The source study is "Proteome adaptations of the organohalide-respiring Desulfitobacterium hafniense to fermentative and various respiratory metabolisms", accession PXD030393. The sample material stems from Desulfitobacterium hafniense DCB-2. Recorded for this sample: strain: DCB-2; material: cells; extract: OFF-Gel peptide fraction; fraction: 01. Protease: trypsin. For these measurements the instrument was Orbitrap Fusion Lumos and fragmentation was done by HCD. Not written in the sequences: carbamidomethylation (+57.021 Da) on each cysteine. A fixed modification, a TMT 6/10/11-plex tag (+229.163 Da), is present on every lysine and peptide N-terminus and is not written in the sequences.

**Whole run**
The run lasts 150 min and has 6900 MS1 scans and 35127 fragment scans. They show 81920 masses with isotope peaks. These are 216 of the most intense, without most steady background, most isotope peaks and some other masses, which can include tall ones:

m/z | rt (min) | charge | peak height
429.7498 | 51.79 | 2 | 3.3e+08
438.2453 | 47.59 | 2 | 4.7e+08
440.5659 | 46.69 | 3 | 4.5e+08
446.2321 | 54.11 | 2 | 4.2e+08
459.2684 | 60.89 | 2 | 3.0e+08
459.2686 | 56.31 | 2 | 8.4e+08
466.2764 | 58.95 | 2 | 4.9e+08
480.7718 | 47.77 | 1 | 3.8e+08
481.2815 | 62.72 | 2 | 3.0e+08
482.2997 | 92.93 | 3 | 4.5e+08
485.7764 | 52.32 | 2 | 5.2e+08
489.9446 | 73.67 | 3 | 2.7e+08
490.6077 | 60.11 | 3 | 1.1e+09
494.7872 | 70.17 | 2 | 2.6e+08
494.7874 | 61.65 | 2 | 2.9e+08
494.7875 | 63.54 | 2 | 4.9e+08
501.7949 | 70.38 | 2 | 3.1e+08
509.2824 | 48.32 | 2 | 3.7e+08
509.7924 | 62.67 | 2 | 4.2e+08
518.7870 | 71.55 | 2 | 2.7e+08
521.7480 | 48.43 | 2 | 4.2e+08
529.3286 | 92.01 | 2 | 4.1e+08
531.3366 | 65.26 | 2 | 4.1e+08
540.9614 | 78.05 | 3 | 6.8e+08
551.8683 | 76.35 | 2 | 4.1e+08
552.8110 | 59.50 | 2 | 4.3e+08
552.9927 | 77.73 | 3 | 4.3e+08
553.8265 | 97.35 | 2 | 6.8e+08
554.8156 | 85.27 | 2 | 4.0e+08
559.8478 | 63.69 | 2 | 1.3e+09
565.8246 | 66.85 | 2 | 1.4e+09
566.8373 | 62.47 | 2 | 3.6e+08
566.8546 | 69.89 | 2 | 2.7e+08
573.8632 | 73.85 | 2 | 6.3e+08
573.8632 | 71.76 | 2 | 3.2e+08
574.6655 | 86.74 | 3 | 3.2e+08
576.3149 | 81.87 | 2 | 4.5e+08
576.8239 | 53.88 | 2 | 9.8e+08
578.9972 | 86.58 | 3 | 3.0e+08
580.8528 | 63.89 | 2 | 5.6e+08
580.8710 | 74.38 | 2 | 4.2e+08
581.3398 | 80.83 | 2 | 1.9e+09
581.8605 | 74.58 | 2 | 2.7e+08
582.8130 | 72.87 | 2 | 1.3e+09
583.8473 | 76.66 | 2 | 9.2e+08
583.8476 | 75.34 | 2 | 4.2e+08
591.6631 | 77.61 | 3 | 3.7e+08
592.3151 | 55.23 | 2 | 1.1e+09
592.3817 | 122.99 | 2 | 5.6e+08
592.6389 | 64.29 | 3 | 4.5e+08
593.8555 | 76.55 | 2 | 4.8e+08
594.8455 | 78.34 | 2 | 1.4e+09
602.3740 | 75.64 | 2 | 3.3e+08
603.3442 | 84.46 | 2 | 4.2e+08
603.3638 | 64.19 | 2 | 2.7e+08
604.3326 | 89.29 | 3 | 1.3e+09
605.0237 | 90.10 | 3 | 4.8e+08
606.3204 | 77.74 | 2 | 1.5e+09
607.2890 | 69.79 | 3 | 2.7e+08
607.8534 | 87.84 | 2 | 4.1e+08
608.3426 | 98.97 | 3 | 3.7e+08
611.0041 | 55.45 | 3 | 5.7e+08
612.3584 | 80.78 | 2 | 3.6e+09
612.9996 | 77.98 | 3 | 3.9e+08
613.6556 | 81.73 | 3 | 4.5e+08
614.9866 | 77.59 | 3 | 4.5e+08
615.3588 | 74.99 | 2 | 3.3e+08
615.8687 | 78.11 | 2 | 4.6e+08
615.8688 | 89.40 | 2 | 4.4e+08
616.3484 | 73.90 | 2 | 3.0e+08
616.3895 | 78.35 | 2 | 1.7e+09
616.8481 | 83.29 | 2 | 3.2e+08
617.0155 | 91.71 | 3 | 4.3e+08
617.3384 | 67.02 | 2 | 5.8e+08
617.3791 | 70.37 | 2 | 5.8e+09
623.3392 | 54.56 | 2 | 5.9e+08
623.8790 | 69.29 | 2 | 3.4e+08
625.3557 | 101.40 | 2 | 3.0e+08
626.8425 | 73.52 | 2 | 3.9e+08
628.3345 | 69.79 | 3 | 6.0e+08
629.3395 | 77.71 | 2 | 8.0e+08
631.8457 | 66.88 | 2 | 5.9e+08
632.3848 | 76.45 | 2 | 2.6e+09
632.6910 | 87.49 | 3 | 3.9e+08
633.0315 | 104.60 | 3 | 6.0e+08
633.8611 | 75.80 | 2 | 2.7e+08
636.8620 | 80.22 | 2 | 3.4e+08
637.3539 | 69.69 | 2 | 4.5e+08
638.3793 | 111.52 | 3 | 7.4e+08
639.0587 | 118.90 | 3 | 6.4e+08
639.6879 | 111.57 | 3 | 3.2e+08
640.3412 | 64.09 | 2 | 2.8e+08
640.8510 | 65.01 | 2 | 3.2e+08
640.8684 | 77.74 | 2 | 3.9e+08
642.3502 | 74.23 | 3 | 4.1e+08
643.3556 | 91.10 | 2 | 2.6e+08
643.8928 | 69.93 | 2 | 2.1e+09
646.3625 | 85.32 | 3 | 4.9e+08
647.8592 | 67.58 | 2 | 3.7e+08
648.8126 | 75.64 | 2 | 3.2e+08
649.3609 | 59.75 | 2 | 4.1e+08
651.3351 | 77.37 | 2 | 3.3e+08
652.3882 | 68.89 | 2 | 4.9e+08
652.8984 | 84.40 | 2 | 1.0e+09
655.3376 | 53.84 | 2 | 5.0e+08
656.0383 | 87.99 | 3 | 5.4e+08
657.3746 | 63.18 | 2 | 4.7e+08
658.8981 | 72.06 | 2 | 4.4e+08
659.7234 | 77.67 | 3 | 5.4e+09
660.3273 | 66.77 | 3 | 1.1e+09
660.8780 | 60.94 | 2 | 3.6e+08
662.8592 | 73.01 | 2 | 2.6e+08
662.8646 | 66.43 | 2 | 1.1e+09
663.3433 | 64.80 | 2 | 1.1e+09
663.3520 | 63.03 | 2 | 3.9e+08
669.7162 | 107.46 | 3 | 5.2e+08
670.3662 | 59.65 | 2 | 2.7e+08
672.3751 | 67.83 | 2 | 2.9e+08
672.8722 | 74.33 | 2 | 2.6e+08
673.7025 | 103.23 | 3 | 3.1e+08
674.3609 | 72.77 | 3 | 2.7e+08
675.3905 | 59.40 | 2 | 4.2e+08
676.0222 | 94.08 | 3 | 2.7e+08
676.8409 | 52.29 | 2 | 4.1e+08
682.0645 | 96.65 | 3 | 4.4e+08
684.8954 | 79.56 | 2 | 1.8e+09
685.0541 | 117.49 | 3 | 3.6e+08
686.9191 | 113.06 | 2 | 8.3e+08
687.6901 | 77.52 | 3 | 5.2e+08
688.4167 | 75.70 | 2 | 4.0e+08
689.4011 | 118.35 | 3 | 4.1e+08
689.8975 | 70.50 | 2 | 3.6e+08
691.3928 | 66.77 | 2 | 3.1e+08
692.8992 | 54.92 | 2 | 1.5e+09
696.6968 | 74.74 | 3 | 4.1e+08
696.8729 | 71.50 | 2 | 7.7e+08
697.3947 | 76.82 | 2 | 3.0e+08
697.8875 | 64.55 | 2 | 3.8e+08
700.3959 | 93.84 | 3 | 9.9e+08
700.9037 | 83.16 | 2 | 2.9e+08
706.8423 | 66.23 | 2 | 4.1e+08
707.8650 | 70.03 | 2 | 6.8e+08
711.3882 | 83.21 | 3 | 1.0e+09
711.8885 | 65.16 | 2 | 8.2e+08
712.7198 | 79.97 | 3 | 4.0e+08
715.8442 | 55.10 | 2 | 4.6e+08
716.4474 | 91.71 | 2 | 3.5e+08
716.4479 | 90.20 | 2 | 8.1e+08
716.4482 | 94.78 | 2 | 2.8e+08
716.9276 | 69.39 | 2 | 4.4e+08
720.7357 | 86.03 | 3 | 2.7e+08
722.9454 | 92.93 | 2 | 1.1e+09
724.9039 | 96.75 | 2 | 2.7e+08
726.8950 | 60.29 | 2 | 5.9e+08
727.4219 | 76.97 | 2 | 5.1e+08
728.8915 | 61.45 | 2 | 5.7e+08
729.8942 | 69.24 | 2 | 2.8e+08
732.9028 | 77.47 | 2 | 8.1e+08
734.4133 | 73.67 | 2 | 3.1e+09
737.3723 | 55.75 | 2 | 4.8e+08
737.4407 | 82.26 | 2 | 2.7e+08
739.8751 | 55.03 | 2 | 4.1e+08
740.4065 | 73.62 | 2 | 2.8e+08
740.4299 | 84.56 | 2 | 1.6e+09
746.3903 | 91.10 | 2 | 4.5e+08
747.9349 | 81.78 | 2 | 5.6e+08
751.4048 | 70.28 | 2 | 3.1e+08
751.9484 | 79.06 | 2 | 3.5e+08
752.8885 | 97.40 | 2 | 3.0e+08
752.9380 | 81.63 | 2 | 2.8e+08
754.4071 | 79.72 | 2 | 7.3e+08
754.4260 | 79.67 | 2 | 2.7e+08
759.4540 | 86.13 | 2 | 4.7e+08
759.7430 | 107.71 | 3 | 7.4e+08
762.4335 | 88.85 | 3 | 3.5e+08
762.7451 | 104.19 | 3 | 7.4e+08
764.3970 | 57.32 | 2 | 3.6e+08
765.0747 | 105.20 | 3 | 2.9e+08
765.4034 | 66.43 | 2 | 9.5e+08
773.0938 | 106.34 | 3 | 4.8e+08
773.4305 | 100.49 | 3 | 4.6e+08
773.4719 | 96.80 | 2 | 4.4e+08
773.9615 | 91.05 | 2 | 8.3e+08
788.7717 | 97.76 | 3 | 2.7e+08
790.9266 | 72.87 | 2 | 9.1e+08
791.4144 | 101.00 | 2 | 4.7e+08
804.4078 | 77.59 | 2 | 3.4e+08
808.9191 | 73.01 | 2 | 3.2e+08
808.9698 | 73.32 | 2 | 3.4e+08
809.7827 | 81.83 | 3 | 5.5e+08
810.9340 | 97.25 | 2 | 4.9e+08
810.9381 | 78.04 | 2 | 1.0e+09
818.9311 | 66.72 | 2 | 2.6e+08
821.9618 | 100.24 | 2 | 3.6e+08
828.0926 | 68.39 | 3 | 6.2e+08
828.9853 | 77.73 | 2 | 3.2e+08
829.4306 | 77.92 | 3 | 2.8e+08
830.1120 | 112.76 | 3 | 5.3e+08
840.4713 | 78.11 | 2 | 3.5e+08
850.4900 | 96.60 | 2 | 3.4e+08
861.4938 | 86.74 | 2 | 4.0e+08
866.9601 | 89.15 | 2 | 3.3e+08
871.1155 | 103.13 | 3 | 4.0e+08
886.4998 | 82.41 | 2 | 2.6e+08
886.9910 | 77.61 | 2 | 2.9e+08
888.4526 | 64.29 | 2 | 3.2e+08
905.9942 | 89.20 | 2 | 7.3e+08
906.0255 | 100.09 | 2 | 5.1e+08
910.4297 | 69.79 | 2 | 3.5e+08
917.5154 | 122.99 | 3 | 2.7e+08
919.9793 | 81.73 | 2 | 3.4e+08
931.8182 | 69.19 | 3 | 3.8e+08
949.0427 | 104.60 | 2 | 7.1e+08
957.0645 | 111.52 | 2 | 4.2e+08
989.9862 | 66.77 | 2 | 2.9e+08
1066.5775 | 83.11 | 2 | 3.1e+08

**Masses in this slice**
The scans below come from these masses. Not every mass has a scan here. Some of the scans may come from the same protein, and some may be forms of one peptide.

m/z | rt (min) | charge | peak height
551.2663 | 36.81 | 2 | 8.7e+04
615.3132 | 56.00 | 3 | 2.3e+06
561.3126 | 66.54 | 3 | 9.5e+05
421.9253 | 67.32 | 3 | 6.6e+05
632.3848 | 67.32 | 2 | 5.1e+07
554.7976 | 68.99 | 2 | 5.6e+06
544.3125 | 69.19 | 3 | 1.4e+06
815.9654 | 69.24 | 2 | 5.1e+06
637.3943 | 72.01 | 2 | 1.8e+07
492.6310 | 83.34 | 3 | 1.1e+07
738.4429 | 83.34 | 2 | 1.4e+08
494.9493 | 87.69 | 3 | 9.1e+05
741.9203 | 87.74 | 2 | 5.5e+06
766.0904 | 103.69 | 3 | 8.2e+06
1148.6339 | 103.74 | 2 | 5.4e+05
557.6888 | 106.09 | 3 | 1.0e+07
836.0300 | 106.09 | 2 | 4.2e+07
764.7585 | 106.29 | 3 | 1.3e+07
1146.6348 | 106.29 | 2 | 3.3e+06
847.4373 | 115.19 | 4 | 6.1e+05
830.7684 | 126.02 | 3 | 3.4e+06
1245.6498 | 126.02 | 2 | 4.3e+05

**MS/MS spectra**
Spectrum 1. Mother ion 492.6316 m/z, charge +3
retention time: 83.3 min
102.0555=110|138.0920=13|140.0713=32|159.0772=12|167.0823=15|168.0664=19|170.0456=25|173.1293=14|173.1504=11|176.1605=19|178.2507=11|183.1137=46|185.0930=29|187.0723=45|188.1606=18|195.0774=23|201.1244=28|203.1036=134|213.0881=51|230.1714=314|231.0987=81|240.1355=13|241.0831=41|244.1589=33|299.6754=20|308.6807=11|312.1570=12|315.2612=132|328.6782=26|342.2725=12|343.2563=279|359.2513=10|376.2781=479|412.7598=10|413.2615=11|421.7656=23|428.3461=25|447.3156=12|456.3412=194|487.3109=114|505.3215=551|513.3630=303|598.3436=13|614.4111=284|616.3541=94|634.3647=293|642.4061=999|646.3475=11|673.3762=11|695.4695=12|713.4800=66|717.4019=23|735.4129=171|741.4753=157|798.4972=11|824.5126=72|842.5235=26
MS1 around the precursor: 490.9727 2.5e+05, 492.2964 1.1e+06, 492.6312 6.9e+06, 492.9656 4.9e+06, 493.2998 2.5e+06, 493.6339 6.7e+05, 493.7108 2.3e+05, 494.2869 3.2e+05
Assignments: 102.0555 is imm(E); 159.0772 is internal GE-28; 173.1293 is internal VT-28; 183.1137 is internal VT-18; 187.0723 is internal GE; 201.1244 is internal VT; 203.1036 is internal TE-28; 213.0881 is internal TE-18; 230.1714 is intact tag; 231.0987 is internal TE; 244.1589 is y2-18^2; 308.6807 is y3-18^2; 315.2612 is a1; 343.2563 is b1; 359.2513 is y1-17; 376.2781 is y1; 428.3461 is a2; 456.3412 is b2; 487.3109 is y2-18; 505.3215 is y2; 513.3630 is b3; 614.4111 is a4; 616.3541 is y3-18; 634.3647 is y3; 642.4061 is b4; 713.4800 is a5; 717.4019 is y4-18; 735.4129 is y4; 741.4753 is b5; 824.5126 is b6-18; 842.5235 is b6
Peptide candidates:
1. IIGEVTEEK: almost certain
Source protein: GMP synthase [glutamine-hydrolyzing] (guaA, B8FNW7)

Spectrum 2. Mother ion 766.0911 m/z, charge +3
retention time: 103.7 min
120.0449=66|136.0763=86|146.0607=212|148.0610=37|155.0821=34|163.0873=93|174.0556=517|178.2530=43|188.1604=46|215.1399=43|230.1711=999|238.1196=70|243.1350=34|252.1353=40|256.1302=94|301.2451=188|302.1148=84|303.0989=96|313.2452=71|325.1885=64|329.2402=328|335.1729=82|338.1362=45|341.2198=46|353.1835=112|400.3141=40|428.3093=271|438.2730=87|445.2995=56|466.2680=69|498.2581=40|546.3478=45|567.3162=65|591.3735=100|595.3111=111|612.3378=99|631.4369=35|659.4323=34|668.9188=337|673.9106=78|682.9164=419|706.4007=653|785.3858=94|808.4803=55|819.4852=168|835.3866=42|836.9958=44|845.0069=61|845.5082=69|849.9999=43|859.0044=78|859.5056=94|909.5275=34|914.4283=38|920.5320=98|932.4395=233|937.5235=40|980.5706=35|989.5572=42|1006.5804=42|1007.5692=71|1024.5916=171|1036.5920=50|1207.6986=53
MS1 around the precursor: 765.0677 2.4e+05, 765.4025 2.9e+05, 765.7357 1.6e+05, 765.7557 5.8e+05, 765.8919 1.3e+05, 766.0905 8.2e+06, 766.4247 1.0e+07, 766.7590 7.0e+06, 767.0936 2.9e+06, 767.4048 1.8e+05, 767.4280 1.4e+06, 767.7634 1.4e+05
Assignments: 136.0763 is imm(Y); 148.0610 is y1; 155.0821 is internal PG; 215.1399 is internal IT; 230.1711 is intact tag; 238.1196 is internal PGT-18; 243.1350 is internal IE; 252.1353 is internal PPG; 256.1302 is internal PGT; 301.2451 is a1; 329.2402 is b1; 338.1362 is y2; 353.1835 is internal PPGT; 400.3141 is a2; 428.3093 is b2; 445.2995 is internal SK; 466.2680 is internal PPGTI; 498.2581 is internal PGTIE; 546.3478 is internal TSK; 591.3735 is b3; 595.3111 is internal PPGTIE; 659.4323 is internal ITSK; 673.9106 is b8-18^2; 682.9164 is b8^2; 706.4007 is b4; 808.4803 is b11^2; 819.4852 is b5; 835.3866 is y7; 849.9999 is b12-18^2; 859.0044 is b12^2; 859.5056 is b12^2 13C; 914.4283 is y8-18; 920.5320 is b6; 932.4395 is y8; 989.5572 is b7-18; 1007.5692 is b7
Peptide candidates:
1. VVYDITSKPPGTIEW[Trp->Kynurenin]E: highly likely
Source protein: GMP synthase [glutamine-hydrolyzing] (guaA, B8FNW7)

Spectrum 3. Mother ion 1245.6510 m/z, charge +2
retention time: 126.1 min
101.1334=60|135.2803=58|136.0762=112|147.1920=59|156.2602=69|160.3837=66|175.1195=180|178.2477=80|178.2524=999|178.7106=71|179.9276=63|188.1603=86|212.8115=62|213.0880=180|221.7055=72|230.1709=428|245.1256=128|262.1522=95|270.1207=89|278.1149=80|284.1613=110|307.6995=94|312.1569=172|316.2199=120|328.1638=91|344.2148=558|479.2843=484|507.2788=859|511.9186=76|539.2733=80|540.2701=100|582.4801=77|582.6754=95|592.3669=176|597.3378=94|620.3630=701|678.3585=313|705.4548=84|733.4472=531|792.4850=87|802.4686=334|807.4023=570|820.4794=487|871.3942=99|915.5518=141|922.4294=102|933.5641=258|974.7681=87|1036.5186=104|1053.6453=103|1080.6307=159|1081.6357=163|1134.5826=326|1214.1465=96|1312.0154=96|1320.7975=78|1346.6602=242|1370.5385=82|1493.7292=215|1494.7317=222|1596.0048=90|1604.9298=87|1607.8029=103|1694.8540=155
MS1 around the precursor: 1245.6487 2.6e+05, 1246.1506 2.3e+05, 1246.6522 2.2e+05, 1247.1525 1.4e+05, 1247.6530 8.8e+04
Assignments: 136.0762 is imm(Y); 175.1195 is y1; 213.0880 is internal PD; 230.1709 is intact tag; 245.1256 is y2-17; 262.1522 is y2; 312.1569 is internal PDV; 316.2199 is a1; 344.2148 is b1; 479.2843 is a2; 507.2788 is b2; 540.2701 is internal PDVID; 592.3669 is a3; 620.3630 is b3; 678.3585 is y6-64; 705.4548 is a4; 733.4472 is b4; 792.4850 is a5; 802.4686 is b5-18; 807.4023 is y7-64; 820.4794 is b5; 871.3942 is y7; 915.5518 is b6-18; 922.4294 is y8-64; 933.5641 is b6; 1080.6307 is b7; 1081.6357 is b7 13C; 1134.5826 is y10-64; 1346.6602 is y12-64; 1493.7292 is y13-64; 1494.7317 is y13-64 13C
Peptide candidates:
1. NYLLSIFPDVIDEGYIM[Oxidation]SR: almost certain
Source protein: Methyl-accepting chemotaxis sensory transducer (Dhaf_4393, B8FVJ6)

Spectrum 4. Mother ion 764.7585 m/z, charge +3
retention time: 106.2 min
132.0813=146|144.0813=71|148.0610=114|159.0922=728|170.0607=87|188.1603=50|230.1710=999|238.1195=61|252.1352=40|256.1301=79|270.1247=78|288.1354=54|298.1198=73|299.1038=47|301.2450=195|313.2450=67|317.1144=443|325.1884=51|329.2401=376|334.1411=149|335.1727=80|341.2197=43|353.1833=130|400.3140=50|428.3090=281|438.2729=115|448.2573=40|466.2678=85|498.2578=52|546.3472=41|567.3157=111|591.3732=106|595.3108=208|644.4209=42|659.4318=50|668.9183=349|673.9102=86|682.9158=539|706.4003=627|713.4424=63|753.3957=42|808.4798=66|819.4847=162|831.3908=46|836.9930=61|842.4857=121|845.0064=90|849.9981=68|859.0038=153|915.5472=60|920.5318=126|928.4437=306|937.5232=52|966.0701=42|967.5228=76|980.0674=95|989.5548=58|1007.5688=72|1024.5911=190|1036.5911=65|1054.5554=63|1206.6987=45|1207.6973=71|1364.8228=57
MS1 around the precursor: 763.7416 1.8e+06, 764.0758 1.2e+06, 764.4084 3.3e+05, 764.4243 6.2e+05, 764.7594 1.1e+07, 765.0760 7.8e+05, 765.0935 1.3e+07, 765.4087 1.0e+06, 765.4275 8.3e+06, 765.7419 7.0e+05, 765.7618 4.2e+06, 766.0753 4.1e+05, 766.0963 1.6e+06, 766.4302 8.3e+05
Relative to scan 2, this peptide measures about 4.00 Da lighter. The peaks in common include scan 2's b4, b5, b6, b7, b8^2, b11^2, b12^2 and y1. Shifted by that mass: scan 2's y2 to 334.1411, y7 to 831.3908, y8 to 928.4437.
Assignments: 148.0610 is y1; 159.0922 is imm(W); 230.1710 is intact tag; 238.1195 is internal PGT-18; 252.1352 is internal PPG; 256.1301 is internal PGT; 301.2450 is a1; 329.2401 is b1; 334.1411 is y2; 353.1833 is internal PPGT; 400.3140 is a2; 428.3090 is b2; 466.2678 is internal PPGTI; 498.2578 is internal PGTIE; 546.3472 is internal TSK; 591.3732 is b3; 595.3108 is internal PPGTIE; 659.4318 is internal ITSK; 673.9102 is b8-18^2; 682.9158 is b8^2; 706.4003 is b4; 808.4798 is b11^2; 819.4847 is b5; 831.3908 is y7; 849.9981 is b12-18^2; 859.0038 is b12^2; 915.5472 is b13^2; 920.5318 is b6; 928.4437 is y8; 980.0674 is b14^2; 989.5548 is b7-18; 1007.5688 is b7; 1364.8228 is b8
Peptide candidates:
1. VVYDITSKPPGTIEWE: almost certain
Source protein: GMP synthase [glutamine-hydrolyzing] (guaA, B8FNW7)

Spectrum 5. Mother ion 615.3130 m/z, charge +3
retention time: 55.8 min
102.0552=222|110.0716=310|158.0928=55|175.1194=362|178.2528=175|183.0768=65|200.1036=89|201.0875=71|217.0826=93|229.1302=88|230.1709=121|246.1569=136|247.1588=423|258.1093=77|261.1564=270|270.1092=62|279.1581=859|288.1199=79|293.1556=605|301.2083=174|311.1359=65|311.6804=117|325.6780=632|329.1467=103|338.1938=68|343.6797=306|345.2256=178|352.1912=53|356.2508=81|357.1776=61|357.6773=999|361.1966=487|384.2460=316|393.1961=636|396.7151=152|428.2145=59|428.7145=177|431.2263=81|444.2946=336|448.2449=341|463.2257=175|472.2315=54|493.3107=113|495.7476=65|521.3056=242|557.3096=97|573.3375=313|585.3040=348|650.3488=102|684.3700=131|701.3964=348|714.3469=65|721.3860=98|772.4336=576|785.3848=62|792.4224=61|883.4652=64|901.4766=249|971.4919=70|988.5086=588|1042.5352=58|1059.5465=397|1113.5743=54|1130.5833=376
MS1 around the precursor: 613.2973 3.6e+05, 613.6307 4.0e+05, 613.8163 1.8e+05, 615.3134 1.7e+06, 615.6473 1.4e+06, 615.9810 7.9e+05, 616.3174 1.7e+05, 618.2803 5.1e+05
Assignments: 102.0552 is imm(E); 110.0716 is imm(H); 158.0928 is y1-17; 175.1194 is y1; 183.0768 is internal EA-18; 200.1036 is internal AQ; 201.0875 is internal EA; 217.0826 is internal SE; 229.1302 is y2-17; 230.1709 is intact tag; 246.1569 is y2; 258.1093 is internal QE; 270.1092 is internal ASE-18; 288.1199 is internal ASE; 293.1556 is b3^2; 301.2083 is b1; 311.1359 is internal EAQ-18; 329.1467 is internal EAQ; 345.2256 is y3; 357.1776 is internal QEV; 357.6773 is b4^2; 384.2460 is b2-64; 393.1961 is b5^2; 428.2145 is internal AQEV; 428.7145 is b6^2; 444.2946 is y4; 448.2449 is b2; 463.2257 is b7-18^2; 472.2315 is b7^2; 521.3056 is b3-64; 557.3096 is a3; 573.3375 is y5; 585.3040 is b3; 650.3488 is b4-64; 684.3700 is y6-17; 701.3964 is y6; 714.3469 is b4; 721.3860 is b5-64; 772.4336 is y7; 785.3848 is b5; 792.4224 is b6-64; 883.4652 is y8-18; 901.4766 is y8; 971.4919 is y9-17; 988.5086 is y9; 1059.5465 is y10; 1130.5833 is y11
Peptide candidates:
1. AM[Oxidation]HEAASEAQEVVAR: almost certain
Source protein: Methyl-accepting chemotaxis sensory transducer (Dhaf_4393, B8FVJ6)

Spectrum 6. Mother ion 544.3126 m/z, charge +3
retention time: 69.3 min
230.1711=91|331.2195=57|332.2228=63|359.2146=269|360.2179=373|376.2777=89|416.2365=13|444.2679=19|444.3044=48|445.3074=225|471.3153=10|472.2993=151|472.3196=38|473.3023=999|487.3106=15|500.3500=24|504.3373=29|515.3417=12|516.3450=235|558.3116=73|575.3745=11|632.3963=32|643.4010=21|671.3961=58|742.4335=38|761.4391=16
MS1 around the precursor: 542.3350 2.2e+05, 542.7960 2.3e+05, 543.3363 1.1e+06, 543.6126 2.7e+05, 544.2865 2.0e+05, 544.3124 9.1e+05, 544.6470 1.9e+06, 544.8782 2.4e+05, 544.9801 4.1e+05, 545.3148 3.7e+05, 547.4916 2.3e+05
Assignments: 230.1711 is intact tag; 376.2777 is y1; 444.2679 is b2; 487.3106 is y2-17; 504.3373 is y2; 558.3116 is b3; 575.3745 is y3; 632.3963 is y4; 643.4010 is a4; 671.3961 is b4; 742.4335 is b5; 761.4391 is y5
Peptide candidates:
1. VDNLAQEGAQK: highly likely
Source protein: Methyl-accepting chemotaxis sensory transducer (Dhaf_4393, B8FVJ6)

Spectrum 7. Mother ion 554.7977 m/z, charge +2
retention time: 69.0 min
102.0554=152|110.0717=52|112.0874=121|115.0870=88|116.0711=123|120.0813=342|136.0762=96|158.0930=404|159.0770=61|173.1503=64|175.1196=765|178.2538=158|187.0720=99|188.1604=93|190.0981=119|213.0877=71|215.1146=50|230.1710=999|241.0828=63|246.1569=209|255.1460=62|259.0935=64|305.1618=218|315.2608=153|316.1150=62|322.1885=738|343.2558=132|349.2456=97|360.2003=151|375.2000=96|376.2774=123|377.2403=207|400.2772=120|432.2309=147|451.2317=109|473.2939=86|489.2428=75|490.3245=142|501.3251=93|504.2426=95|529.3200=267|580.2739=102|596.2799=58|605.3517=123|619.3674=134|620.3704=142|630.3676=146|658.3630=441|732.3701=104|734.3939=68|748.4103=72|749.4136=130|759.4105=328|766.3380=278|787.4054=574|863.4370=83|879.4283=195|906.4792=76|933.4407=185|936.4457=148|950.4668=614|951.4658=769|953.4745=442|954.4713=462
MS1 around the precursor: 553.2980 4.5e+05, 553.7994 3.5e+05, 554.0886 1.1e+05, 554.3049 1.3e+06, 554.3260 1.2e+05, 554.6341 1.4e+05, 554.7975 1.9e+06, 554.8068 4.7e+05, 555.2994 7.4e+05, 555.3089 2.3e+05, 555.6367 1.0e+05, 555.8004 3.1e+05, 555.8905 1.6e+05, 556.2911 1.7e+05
Assignments: 102.0554 is imm(E); 112.0874 is imm(R-17); 120.0813 is imm(F); 158.0930 is y1-17; 175.1196 is y1; 230.1710 is intact tag; 246.1569 is y2; 315.2608 is a1; 316.1150 is internal DEA; 343.2558 is b1; 375.2000 is y3; 490.3245 is b2; 619.3674 is b3; 734.3939 is b4; 766.3380 is y6; 863.4370 is b5
Peptide candidates:
1. LFEDEAR: almost certain
Source protein: GMP synthase [glutamine-hydrolyzing] (guaA, B8FNW7)

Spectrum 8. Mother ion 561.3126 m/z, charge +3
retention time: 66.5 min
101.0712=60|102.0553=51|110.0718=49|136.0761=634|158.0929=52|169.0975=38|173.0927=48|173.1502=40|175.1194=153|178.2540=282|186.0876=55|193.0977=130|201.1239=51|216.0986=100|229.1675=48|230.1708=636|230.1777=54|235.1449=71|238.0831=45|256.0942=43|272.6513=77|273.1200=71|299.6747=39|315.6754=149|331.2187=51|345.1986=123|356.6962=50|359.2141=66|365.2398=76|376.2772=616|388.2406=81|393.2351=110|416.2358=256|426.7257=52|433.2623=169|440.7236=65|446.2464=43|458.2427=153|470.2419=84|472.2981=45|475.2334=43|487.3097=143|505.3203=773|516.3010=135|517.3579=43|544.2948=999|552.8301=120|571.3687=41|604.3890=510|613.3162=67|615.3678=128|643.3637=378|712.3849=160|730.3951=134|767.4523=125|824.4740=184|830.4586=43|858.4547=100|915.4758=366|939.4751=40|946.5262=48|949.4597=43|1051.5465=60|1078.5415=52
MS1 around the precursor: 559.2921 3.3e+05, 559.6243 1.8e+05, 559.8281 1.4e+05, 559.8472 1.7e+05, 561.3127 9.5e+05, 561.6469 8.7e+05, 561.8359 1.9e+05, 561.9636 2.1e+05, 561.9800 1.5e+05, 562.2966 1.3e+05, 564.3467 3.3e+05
Assignments: 101.0712 is imm(Q); 102.0553 is imm(E); 136.0761 is imm(Y); 158.0929 is internal QG-28; 186.0876 is internal QG; 216.0986 is internal SQ; 230.1708 is intact tag; 273.1200 is internal SQG; 345.1986 is b1; 376.2772 is y1; 388.2406 is a2; 416.2358 is b2; 487.3097 is y2-18; 505.3203 is y2; 516.3010 is a3; 544.2948 is b3; 604.3890 is y3; 615.3678 is a4; 643.3637 is b4; 712.3849 is b5-18; 730.3951 is b5; 767.4523 is y4; 824.4740 is y5; 830.4586 is a6; 858.4547 is b6; 915.4758 is b7; 1078.5415 is b8
Peptide candidates:
1. DAQVSQGYVEK: almost certain
Source protein: Peptidase M56 BlaR1 (Dhaf_3787, B8FRP3)

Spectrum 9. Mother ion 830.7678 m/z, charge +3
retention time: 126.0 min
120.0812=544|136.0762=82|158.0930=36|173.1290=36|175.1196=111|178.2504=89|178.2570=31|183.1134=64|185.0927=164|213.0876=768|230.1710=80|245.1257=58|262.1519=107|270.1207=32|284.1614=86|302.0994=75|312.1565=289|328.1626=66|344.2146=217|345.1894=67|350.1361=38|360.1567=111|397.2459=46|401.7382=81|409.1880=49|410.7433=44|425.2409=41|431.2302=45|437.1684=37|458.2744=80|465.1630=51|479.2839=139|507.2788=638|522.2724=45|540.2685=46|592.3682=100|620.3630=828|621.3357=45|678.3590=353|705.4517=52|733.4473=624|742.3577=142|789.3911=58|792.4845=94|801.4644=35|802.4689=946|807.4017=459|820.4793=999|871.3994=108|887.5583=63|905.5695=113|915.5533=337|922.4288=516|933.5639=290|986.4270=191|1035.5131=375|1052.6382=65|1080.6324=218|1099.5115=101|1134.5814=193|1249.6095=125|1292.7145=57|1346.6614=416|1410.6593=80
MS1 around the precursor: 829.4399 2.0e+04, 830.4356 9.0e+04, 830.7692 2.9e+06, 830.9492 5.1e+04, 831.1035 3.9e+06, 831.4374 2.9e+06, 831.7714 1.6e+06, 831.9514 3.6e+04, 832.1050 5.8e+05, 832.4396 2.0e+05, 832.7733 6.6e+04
Same neutral mass as scan 3, in a different charge state and at about the same time. The peaks in common include that scan's b3, b4, b5, b6, b7, y1, y2 and y7.
Assignments: 120.0812 is imm(F); 136.0762 is imm(Y); 158.0930 is y1-17; 175.1196 is y1; 185.0927 is internal PD-28; 213.0876 is internal PD; 230.1710 is intact tag; 245.1257 is y2-17; 262.1519 is y2; 302.0994 is internal DEG; 312.1565 is internal PDV; 344.2146 is b1; 345.1894 is y3-64; 350.1361 is internal EGY; 360.1567 is internal FPD; 409.1880 is y3; 425.2409 is internal PDVI; 458.2744 is y4-64; 465.1630 is internal DEGY; 479.2839 is a2; 507.2788 is b2; 522.2724 is y4; 540.2685 is internal PDVID; 592.3682 is a3; 620.3630 is b3; 621.3357 is y5-64; 678.3590 is y6-64; 705.4517 is a4; 733.4473 is b4; 742.3577 is y6; 792.4845 is a5; 802.4689 is b5-18; 807.4017 is y7-64; 820.4793 is b5; 871.3994 is y7; 905.5695 is a6; 915.5533 is b6-18; 922.4288 is y8-64; 933.5639 is b6; 986.4270 is y8; 1035.5131 is y9-64; 1052.6382 is a7; 1080.6324 is b7; 1099.5115 is y9; 1134.5814 is y10-64; 1249.6095 is y11-64; 1292.7145 is b9; 1346.6614 is y12-64; 1410.6593 is y12
Peptide candidates:
1. NYLLSIFPDVIDEGYIM[Oxidation]SR: almost certain
Source protein: Methyl-accepting chemotaxis sensory transducer (Dhaf_4393, B8FVJ6)

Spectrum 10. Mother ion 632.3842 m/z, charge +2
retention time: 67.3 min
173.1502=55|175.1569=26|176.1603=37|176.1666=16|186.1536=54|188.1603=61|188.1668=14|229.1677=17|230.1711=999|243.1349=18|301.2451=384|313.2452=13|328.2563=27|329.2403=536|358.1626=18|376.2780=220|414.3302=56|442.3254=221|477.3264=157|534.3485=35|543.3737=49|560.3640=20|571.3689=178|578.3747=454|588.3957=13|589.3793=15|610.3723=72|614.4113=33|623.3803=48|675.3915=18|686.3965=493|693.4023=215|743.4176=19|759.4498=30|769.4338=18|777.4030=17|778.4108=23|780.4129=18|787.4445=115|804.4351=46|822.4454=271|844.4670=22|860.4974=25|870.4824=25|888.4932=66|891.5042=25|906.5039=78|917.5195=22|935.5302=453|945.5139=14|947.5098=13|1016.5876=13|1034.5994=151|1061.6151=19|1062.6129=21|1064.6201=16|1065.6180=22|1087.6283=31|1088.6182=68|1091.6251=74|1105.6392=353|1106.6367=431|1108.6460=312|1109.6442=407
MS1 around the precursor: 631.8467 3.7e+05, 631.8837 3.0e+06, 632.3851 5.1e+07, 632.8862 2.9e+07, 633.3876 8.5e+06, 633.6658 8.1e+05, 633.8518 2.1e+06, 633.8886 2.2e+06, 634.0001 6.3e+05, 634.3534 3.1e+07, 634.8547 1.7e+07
Assignments: 230.1711 is intact tag; 243.1349 is internal IE; 301.2451 is a1; 329.2403 is b1; 358.1626 is internal IED; 376.2780 is y1; 414.3302 is a2; 442.3254 is b2; 477.3264 is y2; 543.3737 is a3; 560.3640 is y3-18; 571.3689 is b3; 578.3747 is y3; 623.3803 is parent-18^2; 675.3915 is y4-18; 686.3965 is b4; 693.4023 is y4; 759.4498 is a5; 769.4338 is b5-18; 787.4445 is b5; 804.4351 is y5-18; 822.4454 is y5; 860.4974 is a6; 870.4824 is b6-18; 888.4932 is b6; 917.5195 is y6-18; 935.5302 is y6
Peptide candidates:
1. VIEDTTK: almost certain
Source protein: Methyl-accepting chemotaxis sensory transducer (Dhaf_4393, B8FVJ6)

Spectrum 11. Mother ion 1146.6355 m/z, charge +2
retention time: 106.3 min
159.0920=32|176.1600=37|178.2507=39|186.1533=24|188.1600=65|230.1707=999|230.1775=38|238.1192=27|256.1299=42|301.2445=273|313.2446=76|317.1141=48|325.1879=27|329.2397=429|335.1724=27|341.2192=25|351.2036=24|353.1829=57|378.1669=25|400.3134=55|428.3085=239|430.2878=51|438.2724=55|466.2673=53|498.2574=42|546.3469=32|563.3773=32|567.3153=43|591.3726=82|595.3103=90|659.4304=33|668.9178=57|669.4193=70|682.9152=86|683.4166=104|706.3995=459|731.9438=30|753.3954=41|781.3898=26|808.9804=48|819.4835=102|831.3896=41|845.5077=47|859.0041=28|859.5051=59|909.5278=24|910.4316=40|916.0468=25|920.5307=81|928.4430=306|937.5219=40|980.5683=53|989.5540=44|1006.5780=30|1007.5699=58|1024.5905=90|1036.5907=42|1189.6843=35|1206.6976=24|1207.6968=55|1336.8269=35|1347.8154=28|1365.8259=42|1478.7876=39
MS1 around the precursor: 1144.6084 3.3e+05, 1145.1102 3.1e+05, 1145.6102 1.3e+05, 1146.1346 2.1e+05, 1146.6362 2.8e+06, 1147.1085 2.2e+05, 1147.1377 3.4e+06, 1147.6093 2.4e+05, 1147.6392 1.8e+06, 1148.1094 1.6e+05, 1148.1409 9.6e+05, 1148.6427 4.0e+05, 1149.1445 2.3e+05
The same neutral mass as scan 4, in a different charge state and at about the same time. The peaks in common include scan 4's b4, b5, b6, b7, b8^2, b12^2, y7 and y8.
Assignments: 159.0920 is imm(W); 230.1707 is intact tag; 238.1192 is internal PGT-18; 256.1299 is internal PGT; 301.2445 is a1; 329.2397 is b1; 353.1829 is internal PPGT; 378.1669 is internal VYD; 400.3134 is a2; 428.3085 is b2; 466.2673 is internal PPGTI; 498.2574 is internal PGTIE; 546.3469 is internal TSK; 563.3773 is a3; 591.3726 is b3; 595.3103 is internal PPGTIE; 659.4304 is internal ITSK; 682.9152 is b8^2; 683.4166 is b8^2 13C; 706.3995 is b4; 819.4835 is b5; 831.3896 is y7; 859.0041 is b12^2; 910.4316 is y8-18; 920.5307 is b6; 928.4430 is y8; 989.5540 is b7-18; 1007.5699 is b7
Peptide candidates:
1. VVYDITSKPPGTIEWE: almost certain
Source protein: GMP synthase [glutamine-hydrolyzing] (guaA, B8FNW7)

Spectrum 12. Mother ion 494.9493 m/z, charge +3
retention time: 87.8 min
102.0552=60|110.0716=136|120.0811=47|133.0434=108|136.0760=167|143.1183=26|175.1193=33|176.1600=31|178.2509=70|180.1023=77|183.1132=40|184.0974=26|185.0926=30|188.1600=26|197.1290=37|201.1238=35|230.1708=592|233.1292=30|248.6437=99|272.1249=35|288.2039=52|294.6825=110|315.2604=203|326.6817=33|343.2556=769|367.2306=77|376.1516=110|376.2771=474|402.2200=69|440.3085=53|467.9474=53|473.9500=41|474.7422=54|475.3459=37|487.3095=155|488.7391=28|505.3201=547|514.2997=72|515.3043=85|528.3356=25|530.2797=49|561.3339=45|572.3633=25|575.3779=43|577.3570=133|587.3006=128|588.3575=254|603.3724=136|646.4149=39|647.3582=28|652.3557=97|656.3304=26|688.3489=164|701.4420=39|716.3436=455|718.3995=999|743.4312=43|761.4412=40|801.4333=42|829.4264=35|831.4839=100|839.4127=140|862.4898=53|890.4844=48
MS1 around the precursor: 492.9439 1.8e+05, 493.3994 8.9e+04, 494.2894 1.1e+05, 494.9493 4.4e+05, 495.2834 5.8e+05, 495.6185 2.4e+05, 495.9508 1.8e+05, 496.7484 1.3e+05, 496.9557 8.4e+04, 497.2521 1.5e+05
Assignments: 102.0552 is imm(E); 136.0760 is imm(Y); 230.1708 is intact tag; 294.6825 is y3-64^2; 315.2604 is a1; 326.6817 is y3^2; 343.2556 is b1; 376.1516 is internal PYD; 376.2771 is y1; 440.3085 is b2; 487.3095 is y2-18; 505.3201 is y2; 575.3779 is a3; 588.3575 is y3-64; 603.3724 is b3; 652.3557 is y3; 701.4420 is y4-64; 718.3995 is b4; 831.4839 is b5
Peptide candidates:
1. LPYDLM[Oxidation]EK: almost certain
Source protein: GMP synthase [glutamine-hydrolyzing] (guaA, B8FNW7)

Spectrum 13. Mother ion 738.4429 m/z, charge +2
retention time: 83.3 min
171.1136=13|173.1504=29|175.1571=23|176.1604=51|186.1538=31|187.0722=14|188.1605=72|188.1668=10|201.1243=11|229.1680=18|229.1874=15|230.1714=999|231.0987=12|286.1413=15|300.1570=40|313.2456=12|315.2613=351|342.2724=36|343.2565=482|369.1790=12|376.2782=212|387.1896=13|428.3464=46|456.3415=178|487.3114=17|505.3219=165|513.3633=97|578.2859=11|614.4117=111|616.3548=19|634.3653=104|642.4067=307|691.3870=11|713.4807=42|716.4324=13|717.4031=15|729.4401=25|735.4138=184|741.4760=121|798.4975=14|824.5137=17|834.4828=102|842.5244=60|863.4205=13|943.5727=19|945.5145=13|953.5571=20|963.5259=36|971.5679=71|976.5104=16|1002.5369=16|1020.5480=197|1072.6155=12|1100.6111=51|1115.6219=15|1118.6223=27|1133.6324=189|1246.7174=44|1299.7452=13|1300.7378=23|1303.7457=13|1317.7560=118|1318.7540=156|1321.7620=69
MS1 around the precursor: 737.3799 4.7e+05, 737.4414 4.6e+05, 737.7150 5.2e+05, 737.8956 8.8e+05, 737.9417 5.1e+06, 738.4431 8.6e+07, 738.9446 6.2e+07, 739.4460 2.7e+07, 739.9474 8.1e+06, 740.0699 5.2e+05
Same neutral mass as scan 1, at another charge and at about the same time. Shared peaks include that scan's b3, b4, b5, b6, y1, y2, y3 and y4.
Assignments: 171.1136 is internal IG; 187.0722 is internal GE; 201.1243 is internal VT; 230.1714 is intact tag; 231.0987 is internal TE; 286.1413 is internal GEV; 300.1570 is internal IGE; 315.2613 is a1; 343.2565 is b1; 376.2782 is y1; 387.1896 is internal GEVT; 428.3464 is a2; 456.3415 is b2; 487.3114 is y2-18; 505.3219 is y2; 513.3633 is b3; 614.4117 is a4; 616.3548 is y3-18; 634.3653 is y3; 642.4067 is b4; 713.4807 is a5; 717.4031 is y4-18; 729.4401 is parent-18^2; 735.4138 is y4; 741.4760 is b5; 824.5137 is b6-18; 834.4828 is y5; 842.5244 is b6; 943.5727 is a7; 945.5145 is y6-18; 953.5571 is b7-18; 963.5259 is y6; 971.5679 is b7; 1002.5369 is y7-18; 1020.5480 is y7; 1072.6155 is a8; 1100.6111 is b8; 1115.6219 is y8-18; 1133.6324 is y8
Peptide candidates:
1. IIGEVTEEK: almost certain
Source protein: GMP synthase [glutamine-hydrolyzing] (guaA, B8FNW7)

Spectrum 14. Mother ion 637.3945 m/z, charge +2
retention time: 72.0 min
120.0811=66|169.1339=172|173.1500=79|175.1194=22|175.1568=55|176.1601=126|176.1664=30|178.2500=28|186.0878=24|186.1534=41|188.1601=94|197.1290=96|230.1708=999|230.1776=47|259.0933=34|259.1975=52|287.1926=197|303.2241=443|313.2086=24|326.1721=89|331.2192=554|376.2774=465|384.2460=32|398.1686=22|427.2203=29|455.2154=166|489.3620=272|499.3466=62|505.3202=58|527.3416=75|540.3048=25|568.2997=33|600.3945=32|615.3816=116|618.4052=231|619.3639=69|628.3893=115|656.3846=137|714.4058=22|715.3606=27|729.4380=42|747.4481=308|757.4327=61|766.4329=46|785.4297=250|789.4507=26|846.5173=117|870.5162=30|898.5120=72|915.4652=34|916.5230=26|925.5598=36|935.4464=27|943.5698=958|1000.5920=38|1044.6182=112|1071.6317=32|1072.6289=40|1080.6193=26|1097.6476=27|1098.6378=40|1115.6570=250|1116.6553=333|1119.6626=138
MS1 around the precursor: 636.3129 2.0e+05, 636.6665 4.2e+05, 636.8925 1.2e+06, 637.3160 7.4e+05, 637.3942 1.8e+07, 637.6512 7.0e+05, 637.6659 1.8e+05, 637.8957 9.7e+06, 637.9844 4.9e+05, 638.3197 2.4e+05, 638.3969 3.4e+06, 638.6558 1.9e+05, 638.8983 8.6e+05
Assignments: 169.1339 is internal PV-28; 197.1290 is internal PV; 230.1708 is intact tag; 259.0933 is internal EE; 303.2241 is a1; 326.1721 is internal PVE; 331.2192 is b1; 376.2774 is y1; 455.2154 is internal PVEE; 489.3620 is y2; 499.3466 is a3; 527.3416 is b3; 568.2997 is internal PVEEI; 600.3945 is y3-18; 618.4052 is y3; 628.3893 is parent-18^2; 656.3846 is b4; 729.4380 is y4-18; 747.4481 is y4; 757.4327 is a5; 785.4297 is b5; 846.5173 is y5; 870.5162 is a6; 898.5120 is b6; 925.5598 is y6-18; 943.5698 is y6
Peptide candidates:
1. TPVEEIK: almost certain
Source protein: GMP synthase [glutamine-hydrolyzing] (guaA, B8FNW7)

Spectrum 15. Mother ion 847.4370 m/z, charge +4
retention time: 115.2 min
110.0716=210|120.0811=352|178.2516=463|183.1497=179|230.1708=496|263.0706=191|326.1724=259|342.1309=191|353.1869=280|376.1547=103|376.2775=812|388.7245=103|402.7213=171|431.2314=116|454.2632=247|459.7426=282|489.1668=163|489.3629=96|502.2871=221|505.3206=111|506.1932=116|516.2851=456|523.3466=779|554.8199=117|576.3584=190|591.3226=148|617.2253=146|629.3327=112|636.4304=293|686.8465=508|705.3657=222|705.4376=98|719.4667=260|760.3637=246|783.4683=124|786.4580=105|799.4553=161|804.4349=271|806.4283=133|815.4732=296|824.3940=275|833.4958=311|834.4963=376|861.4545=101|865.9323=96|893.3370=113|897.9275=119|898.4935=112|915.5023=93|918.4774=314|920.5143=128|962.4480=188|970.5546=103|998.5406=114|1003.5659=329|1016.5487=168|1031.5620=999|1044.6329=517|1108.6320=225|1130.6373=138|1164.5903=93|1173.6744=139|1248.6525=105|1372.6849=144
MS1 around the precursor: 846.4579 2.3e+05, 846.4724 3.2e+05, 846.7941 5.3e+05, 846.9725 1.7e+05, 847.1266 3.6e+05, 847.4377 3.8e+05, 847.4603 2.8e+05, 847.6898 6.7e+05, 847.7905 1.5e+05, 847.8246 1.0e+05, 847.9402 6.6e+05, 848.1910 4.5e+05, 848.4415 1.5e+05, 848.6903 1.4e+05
Assignments: 110.0716 is imm(H); 120.0811 is imm(F); 230.1708 is intact tag; 263.0706 is internal DM[Oxidation]; 326.1724 is internal PLD; 342.1309 is internal PED; 353.1869 is b4^2; 376.1547 is internal LDM[Oxidation]; 376.2775 is y1; 402.7213 is b5^2; 431.2314 is b6^2; 454.2632 is b2; 459.7426 is b7^2; 489.1668 is internal PEDM[Oxidation]; 516.2851 is b8^2; 523.3466 is y2; 554.8199 is y7^2; 591.3226 is b3; 617.2253 is internal PEDM[Oxidation]Q; 629.3327 is b10^2; 636.4304 is y3; 686.8465 is b11^2; 705.3657 is b4; 719.4667 is y4-64; 760.3637 is b12^2; 783.4683 is y4; 804.4349 is b5; 824.3940 is b13^2; 834.4963 is y5-64; 861.4545 is b6; 897.9275 is b14^2; 898.4935 is y5; 918.4774 is b7; 962.4480 is b15^2; 1003.5659 is a8; 1031.5620 is b8; 1044.6329 is y7-64; 1108.6320 is y7; 1173.6744 is y8-64; 1372.6849 is b11
Peptide candidates:
1. SHHNVGGLPEDM[Oxidation]QFELIEPLDM[Oxidation]LFK: almost certain
Source protein: GMP synthase [glutamine-hydrolyzing] (guaA, B8FNW7)

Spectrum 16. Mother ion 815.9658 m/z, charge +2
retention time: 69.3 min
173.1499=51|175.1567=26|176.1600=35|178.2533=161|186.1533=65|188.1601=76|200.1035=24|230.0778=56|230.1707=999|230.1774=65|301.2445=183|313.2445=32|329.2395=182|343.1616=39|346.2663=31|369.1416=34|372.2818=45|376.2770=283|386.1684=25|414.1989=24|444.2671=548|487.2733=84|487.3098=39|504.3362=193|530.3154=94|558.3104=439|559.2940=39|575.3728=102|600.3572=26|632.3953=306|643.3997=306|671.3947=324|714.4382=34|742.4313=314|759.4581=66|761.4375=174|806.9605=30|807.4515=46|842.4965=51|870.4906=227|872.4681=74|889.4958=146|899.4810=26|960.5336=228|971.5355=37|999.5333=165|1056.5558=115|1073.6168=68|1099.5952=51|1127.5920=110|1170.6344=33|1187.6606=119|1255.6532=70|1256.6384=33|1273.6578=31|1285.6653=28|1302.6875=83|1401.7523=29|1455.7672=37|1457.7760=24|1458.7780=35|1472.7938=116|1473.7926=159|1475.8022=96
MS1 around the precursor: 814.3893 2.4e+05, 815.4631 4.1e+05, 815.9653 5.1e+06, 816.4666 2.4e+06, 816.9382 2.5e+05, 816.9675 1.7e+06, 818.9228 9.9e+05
Same neutral mass as scan 6, at another charge and at about the same time. The peaks in common include scan 6's b3, b4, b5, y1, y2, y3, y4 and y5.
Assignments: 200.1035 is internal AQ; 230.0778 is internal DN; 230.1707 is intact tag; 301.2445 is a1; 329.2395 is b1; 343.1616 is internal DNL; 376.2770 is y1; 386.1684 is internal AQEG; 414.1989 is internal DNLA; 444.2671 is b2; 487.3098 is y2-17; 504.3362 is y2; 530.3154 is a3; 558.3104 is b3; 575.3728 is y3; 632.3953 is y4; 643.3997 is a4; 671.3947 is b4; 714.4382 is a5; 742.4313 is b5; 761.4375 is y5; 806.9605 is parent-18^2; 807.4515 is parent-17^2; 842.4965 is a6; 870.4906 is b6; 872.4681 is y6-17; 889.4958 is y6; 960.5336 is y7; 971.5355 is a7; 999.5333 is b7; 1056.5558 is b8; 1073.6168 is y8; 1099.5952 is a9; 1127.5920 is b9; 1170.6344 is y9-17; 1187.6606 is y9; 1255.6532 is b10; 1285.6653 is y10-17; 1302.6875 is y10
Peptide candidates:
1. VDNLAQEGAQK: almost certain
Source protein: Methyl-accepting chemotaxis sensory transducer (Dhaf_4393, B8FVJ6)

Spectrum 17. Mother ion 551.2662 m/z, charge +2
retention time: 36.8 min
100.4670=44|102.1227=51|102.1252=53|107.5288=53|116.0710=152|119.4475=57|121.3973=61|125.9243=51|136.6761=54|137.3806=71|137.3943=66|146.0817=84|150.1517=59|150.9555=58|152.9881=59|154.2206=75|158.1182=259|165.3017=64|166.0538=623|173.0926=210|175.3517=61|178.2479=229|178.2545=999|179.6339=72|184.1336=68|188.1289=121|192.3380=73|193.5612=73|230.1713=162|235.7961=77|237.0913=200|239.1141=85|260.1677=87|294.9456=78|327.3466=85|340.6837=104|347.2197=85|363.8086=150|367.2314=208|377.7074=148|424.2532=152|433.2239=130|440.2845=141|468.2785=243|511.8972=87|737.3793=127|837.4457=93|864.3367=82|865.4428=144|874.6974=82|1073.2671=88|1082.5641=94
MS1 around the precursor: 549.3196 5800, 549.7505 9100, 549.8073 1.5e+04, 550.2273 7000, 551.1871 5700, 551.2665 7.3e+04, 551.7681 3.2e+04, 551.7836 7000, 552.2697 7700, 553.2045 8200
Assignments: 166.0538 is y1; 173.0926 is y2-64; 230.1713 is intact tag; 237.0913 is y2; 340.6837 is b4^2; 367.2314 is b1; 433.2239 is b6^2; 440.2845 is a2; 468.2785 is b2; 737.3793 is b5; 837.4457 is a6; 865.4428 is b6
Peptide candidates:
1. HTPDGQAM[Oxidation]: almost certain
Source protein: GMP synthase [glutamine-hydrolyzing] (guaA, B8FNW7)

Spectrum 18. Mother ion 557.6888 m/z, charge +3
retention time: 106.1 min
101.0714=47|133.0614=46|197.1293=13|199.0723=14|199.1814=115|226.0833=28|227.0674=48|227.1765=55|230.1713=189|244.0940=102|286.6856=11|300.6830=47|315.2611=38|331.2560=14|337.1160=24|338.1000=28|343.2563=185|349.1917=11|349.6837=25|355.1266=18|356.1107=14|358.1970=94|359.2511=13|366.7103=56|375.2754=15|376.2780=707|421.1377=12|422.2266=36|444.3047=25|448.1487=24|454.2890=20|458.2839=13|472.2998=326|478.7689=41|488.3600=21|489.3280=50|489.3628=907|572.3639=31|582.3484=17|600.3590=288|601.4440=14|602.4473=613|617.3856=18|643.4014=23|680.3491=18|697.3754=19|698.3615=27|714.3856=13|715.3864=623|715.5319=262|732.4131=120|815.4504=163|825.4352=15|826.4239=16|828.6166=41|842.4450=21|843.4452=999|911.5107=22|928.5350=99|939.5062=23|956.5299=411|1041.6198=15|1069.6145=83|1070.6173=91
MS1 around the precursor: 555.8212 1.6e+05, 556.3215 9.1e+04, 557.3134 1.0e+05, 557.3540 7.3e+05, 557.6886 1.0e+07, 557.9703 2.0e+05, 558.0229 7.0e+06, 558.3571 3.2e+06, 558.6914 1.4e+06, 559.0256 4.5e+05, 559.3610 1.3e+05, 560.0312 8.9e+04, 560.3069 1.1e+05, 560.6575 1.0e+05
Assignments: 101.0714 is imm(Q); 199.1814 is internal LL-28; 227.1765 is internal LL; 230.1713 is intact tag; 244.0940 is internal QD; 315.2611 is a1; 343.2563 is b1; 359.2511 is y1-17; 376.2780 is y1; 444.3047 is a2; 454.2890 is b2-18; 472.2998 is b2; 489.3628 is y2; 572.3639 is a3; 582.3484 is b3-18; 600.3590 is b3; 602.4473 is y3; 697.3754 is b4-18; 698.3615 is b4-17; 715.3864 is b4; 715.5319 is y4; 815.4504 is a5; 825.4352 is b5-18; 826.4239 is b5-17; 828.6166 is y5; 843.4452 is b5; 928.5350 is a6; 939.5062 is b6-17; 956.5299 is b6; 1041.6198 is a7; 1069.6145 is b7; 1070.6173 is b7 13C
Peptide candidates:
1. LEQDQLLLLK: almost certain
Source protein: Methyl-accepting chemotaxis sensory transducer (Dhaf_4393, B8FVJ6)

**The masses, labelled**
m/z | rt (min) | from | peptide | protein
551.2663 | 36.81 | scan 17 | HTPDGQAM[Oxidation] | guaA
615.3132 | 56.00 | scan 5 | AM[Oxidation]HEAASEAQEVVAR | Methyl-accepting chemotaxis sensory transducer (B8FVJ6)
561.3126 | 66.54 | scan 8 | DAQVSQGYVEK | Peptidase M56 BlaR1 (B8FRP3)
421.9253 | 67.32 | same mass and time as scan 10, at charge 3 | VIEDTTK | Methyl-accepting chemotaxis sensory transducer (B8FVJ6)
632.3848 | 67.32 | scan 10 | VIEDTTK | Methyl-accepting chemotaxis sensory transducer (B8FVJ6)
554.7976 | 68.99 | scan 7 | LFEDEAR | guaA
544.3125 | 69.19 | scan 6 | VDNLAQEGAQK | Methyl-accepting chemotaxis sensory transducer (B8FVJ6)
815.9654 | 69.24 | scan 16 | VDNLAQEGAQK | Methyl-accepting chemotaxis sensory transducer (B8FVJ6)
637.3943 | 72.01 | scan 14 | TPVEEIK | guaA
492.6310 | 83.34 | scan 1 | IIGEVTEEK | guaA
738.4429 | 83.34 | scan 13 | IIGEVTEEK | guaA
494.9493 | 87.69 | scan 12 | LPYDLM[Oxidation]EK | guaA
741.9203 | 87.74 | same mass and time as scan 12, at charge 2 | LPYDLM[Oxidation]EK | guaA
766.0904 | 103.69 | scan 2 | VVYDITSKPPGTIEW[Trp->Kynurenin]E | guaA
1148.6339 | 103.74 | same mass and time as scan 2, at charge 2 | VVYDITSKPPGTIEW[Trp->Kynurenin]E | guaA
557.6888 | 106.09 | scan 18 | LEQDQLLLLK | Methyl-accepting chemotaxis sensory transducer (B8FVJ6)
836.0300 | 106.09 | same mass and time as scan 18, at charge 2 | LEQDQLLLLK | Methyl-accepting chemotaxis sensory transducer (B8FVJ6)
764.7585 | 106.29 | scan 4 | VVYDITSKPPGTIEWE | guaA
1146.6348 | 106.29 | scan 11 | VVYDITSKPPGTIEWE | guaA
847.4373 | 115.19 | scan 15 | SHHNVGGLPEDM[Oxidation]QFELIEPLDM[Oxidation]LFK | guaA
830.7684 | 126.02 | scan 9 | NYLLSIFPDVIDEGYIM[Oxidation]SR | Methyl-accepting chemotaxis sensory transducer (B8FVJ6)
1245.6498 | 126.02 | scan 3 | NYLLSIFPDVIDEGYIM[Oxidation]SR | Methyl-accepting chemotaxis sensory transducer (B8FVJ6)

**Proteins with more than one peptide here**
- Scans 1, 2, 4, 7, 11, 12, 13, 14, 15 and 17: 7 peptides of GMP synthase [glutamine-hydrolyzing] (guaA, B8FNW7). These scans cover residues 37-43, 174-181, 306-312, 342-366, 397-405, 473-480 and 495-510 of its 510 residues.
- Scans 3, 5, 6, 9, 10, 16 and 18: 5 peptides of Methyl-accepting chemotaxis sensory transducer (Dhaf_4393, B8FVJ6). These scans cover residues 18-27, 73-91, 226-236 and 341-362 of its 415 residues.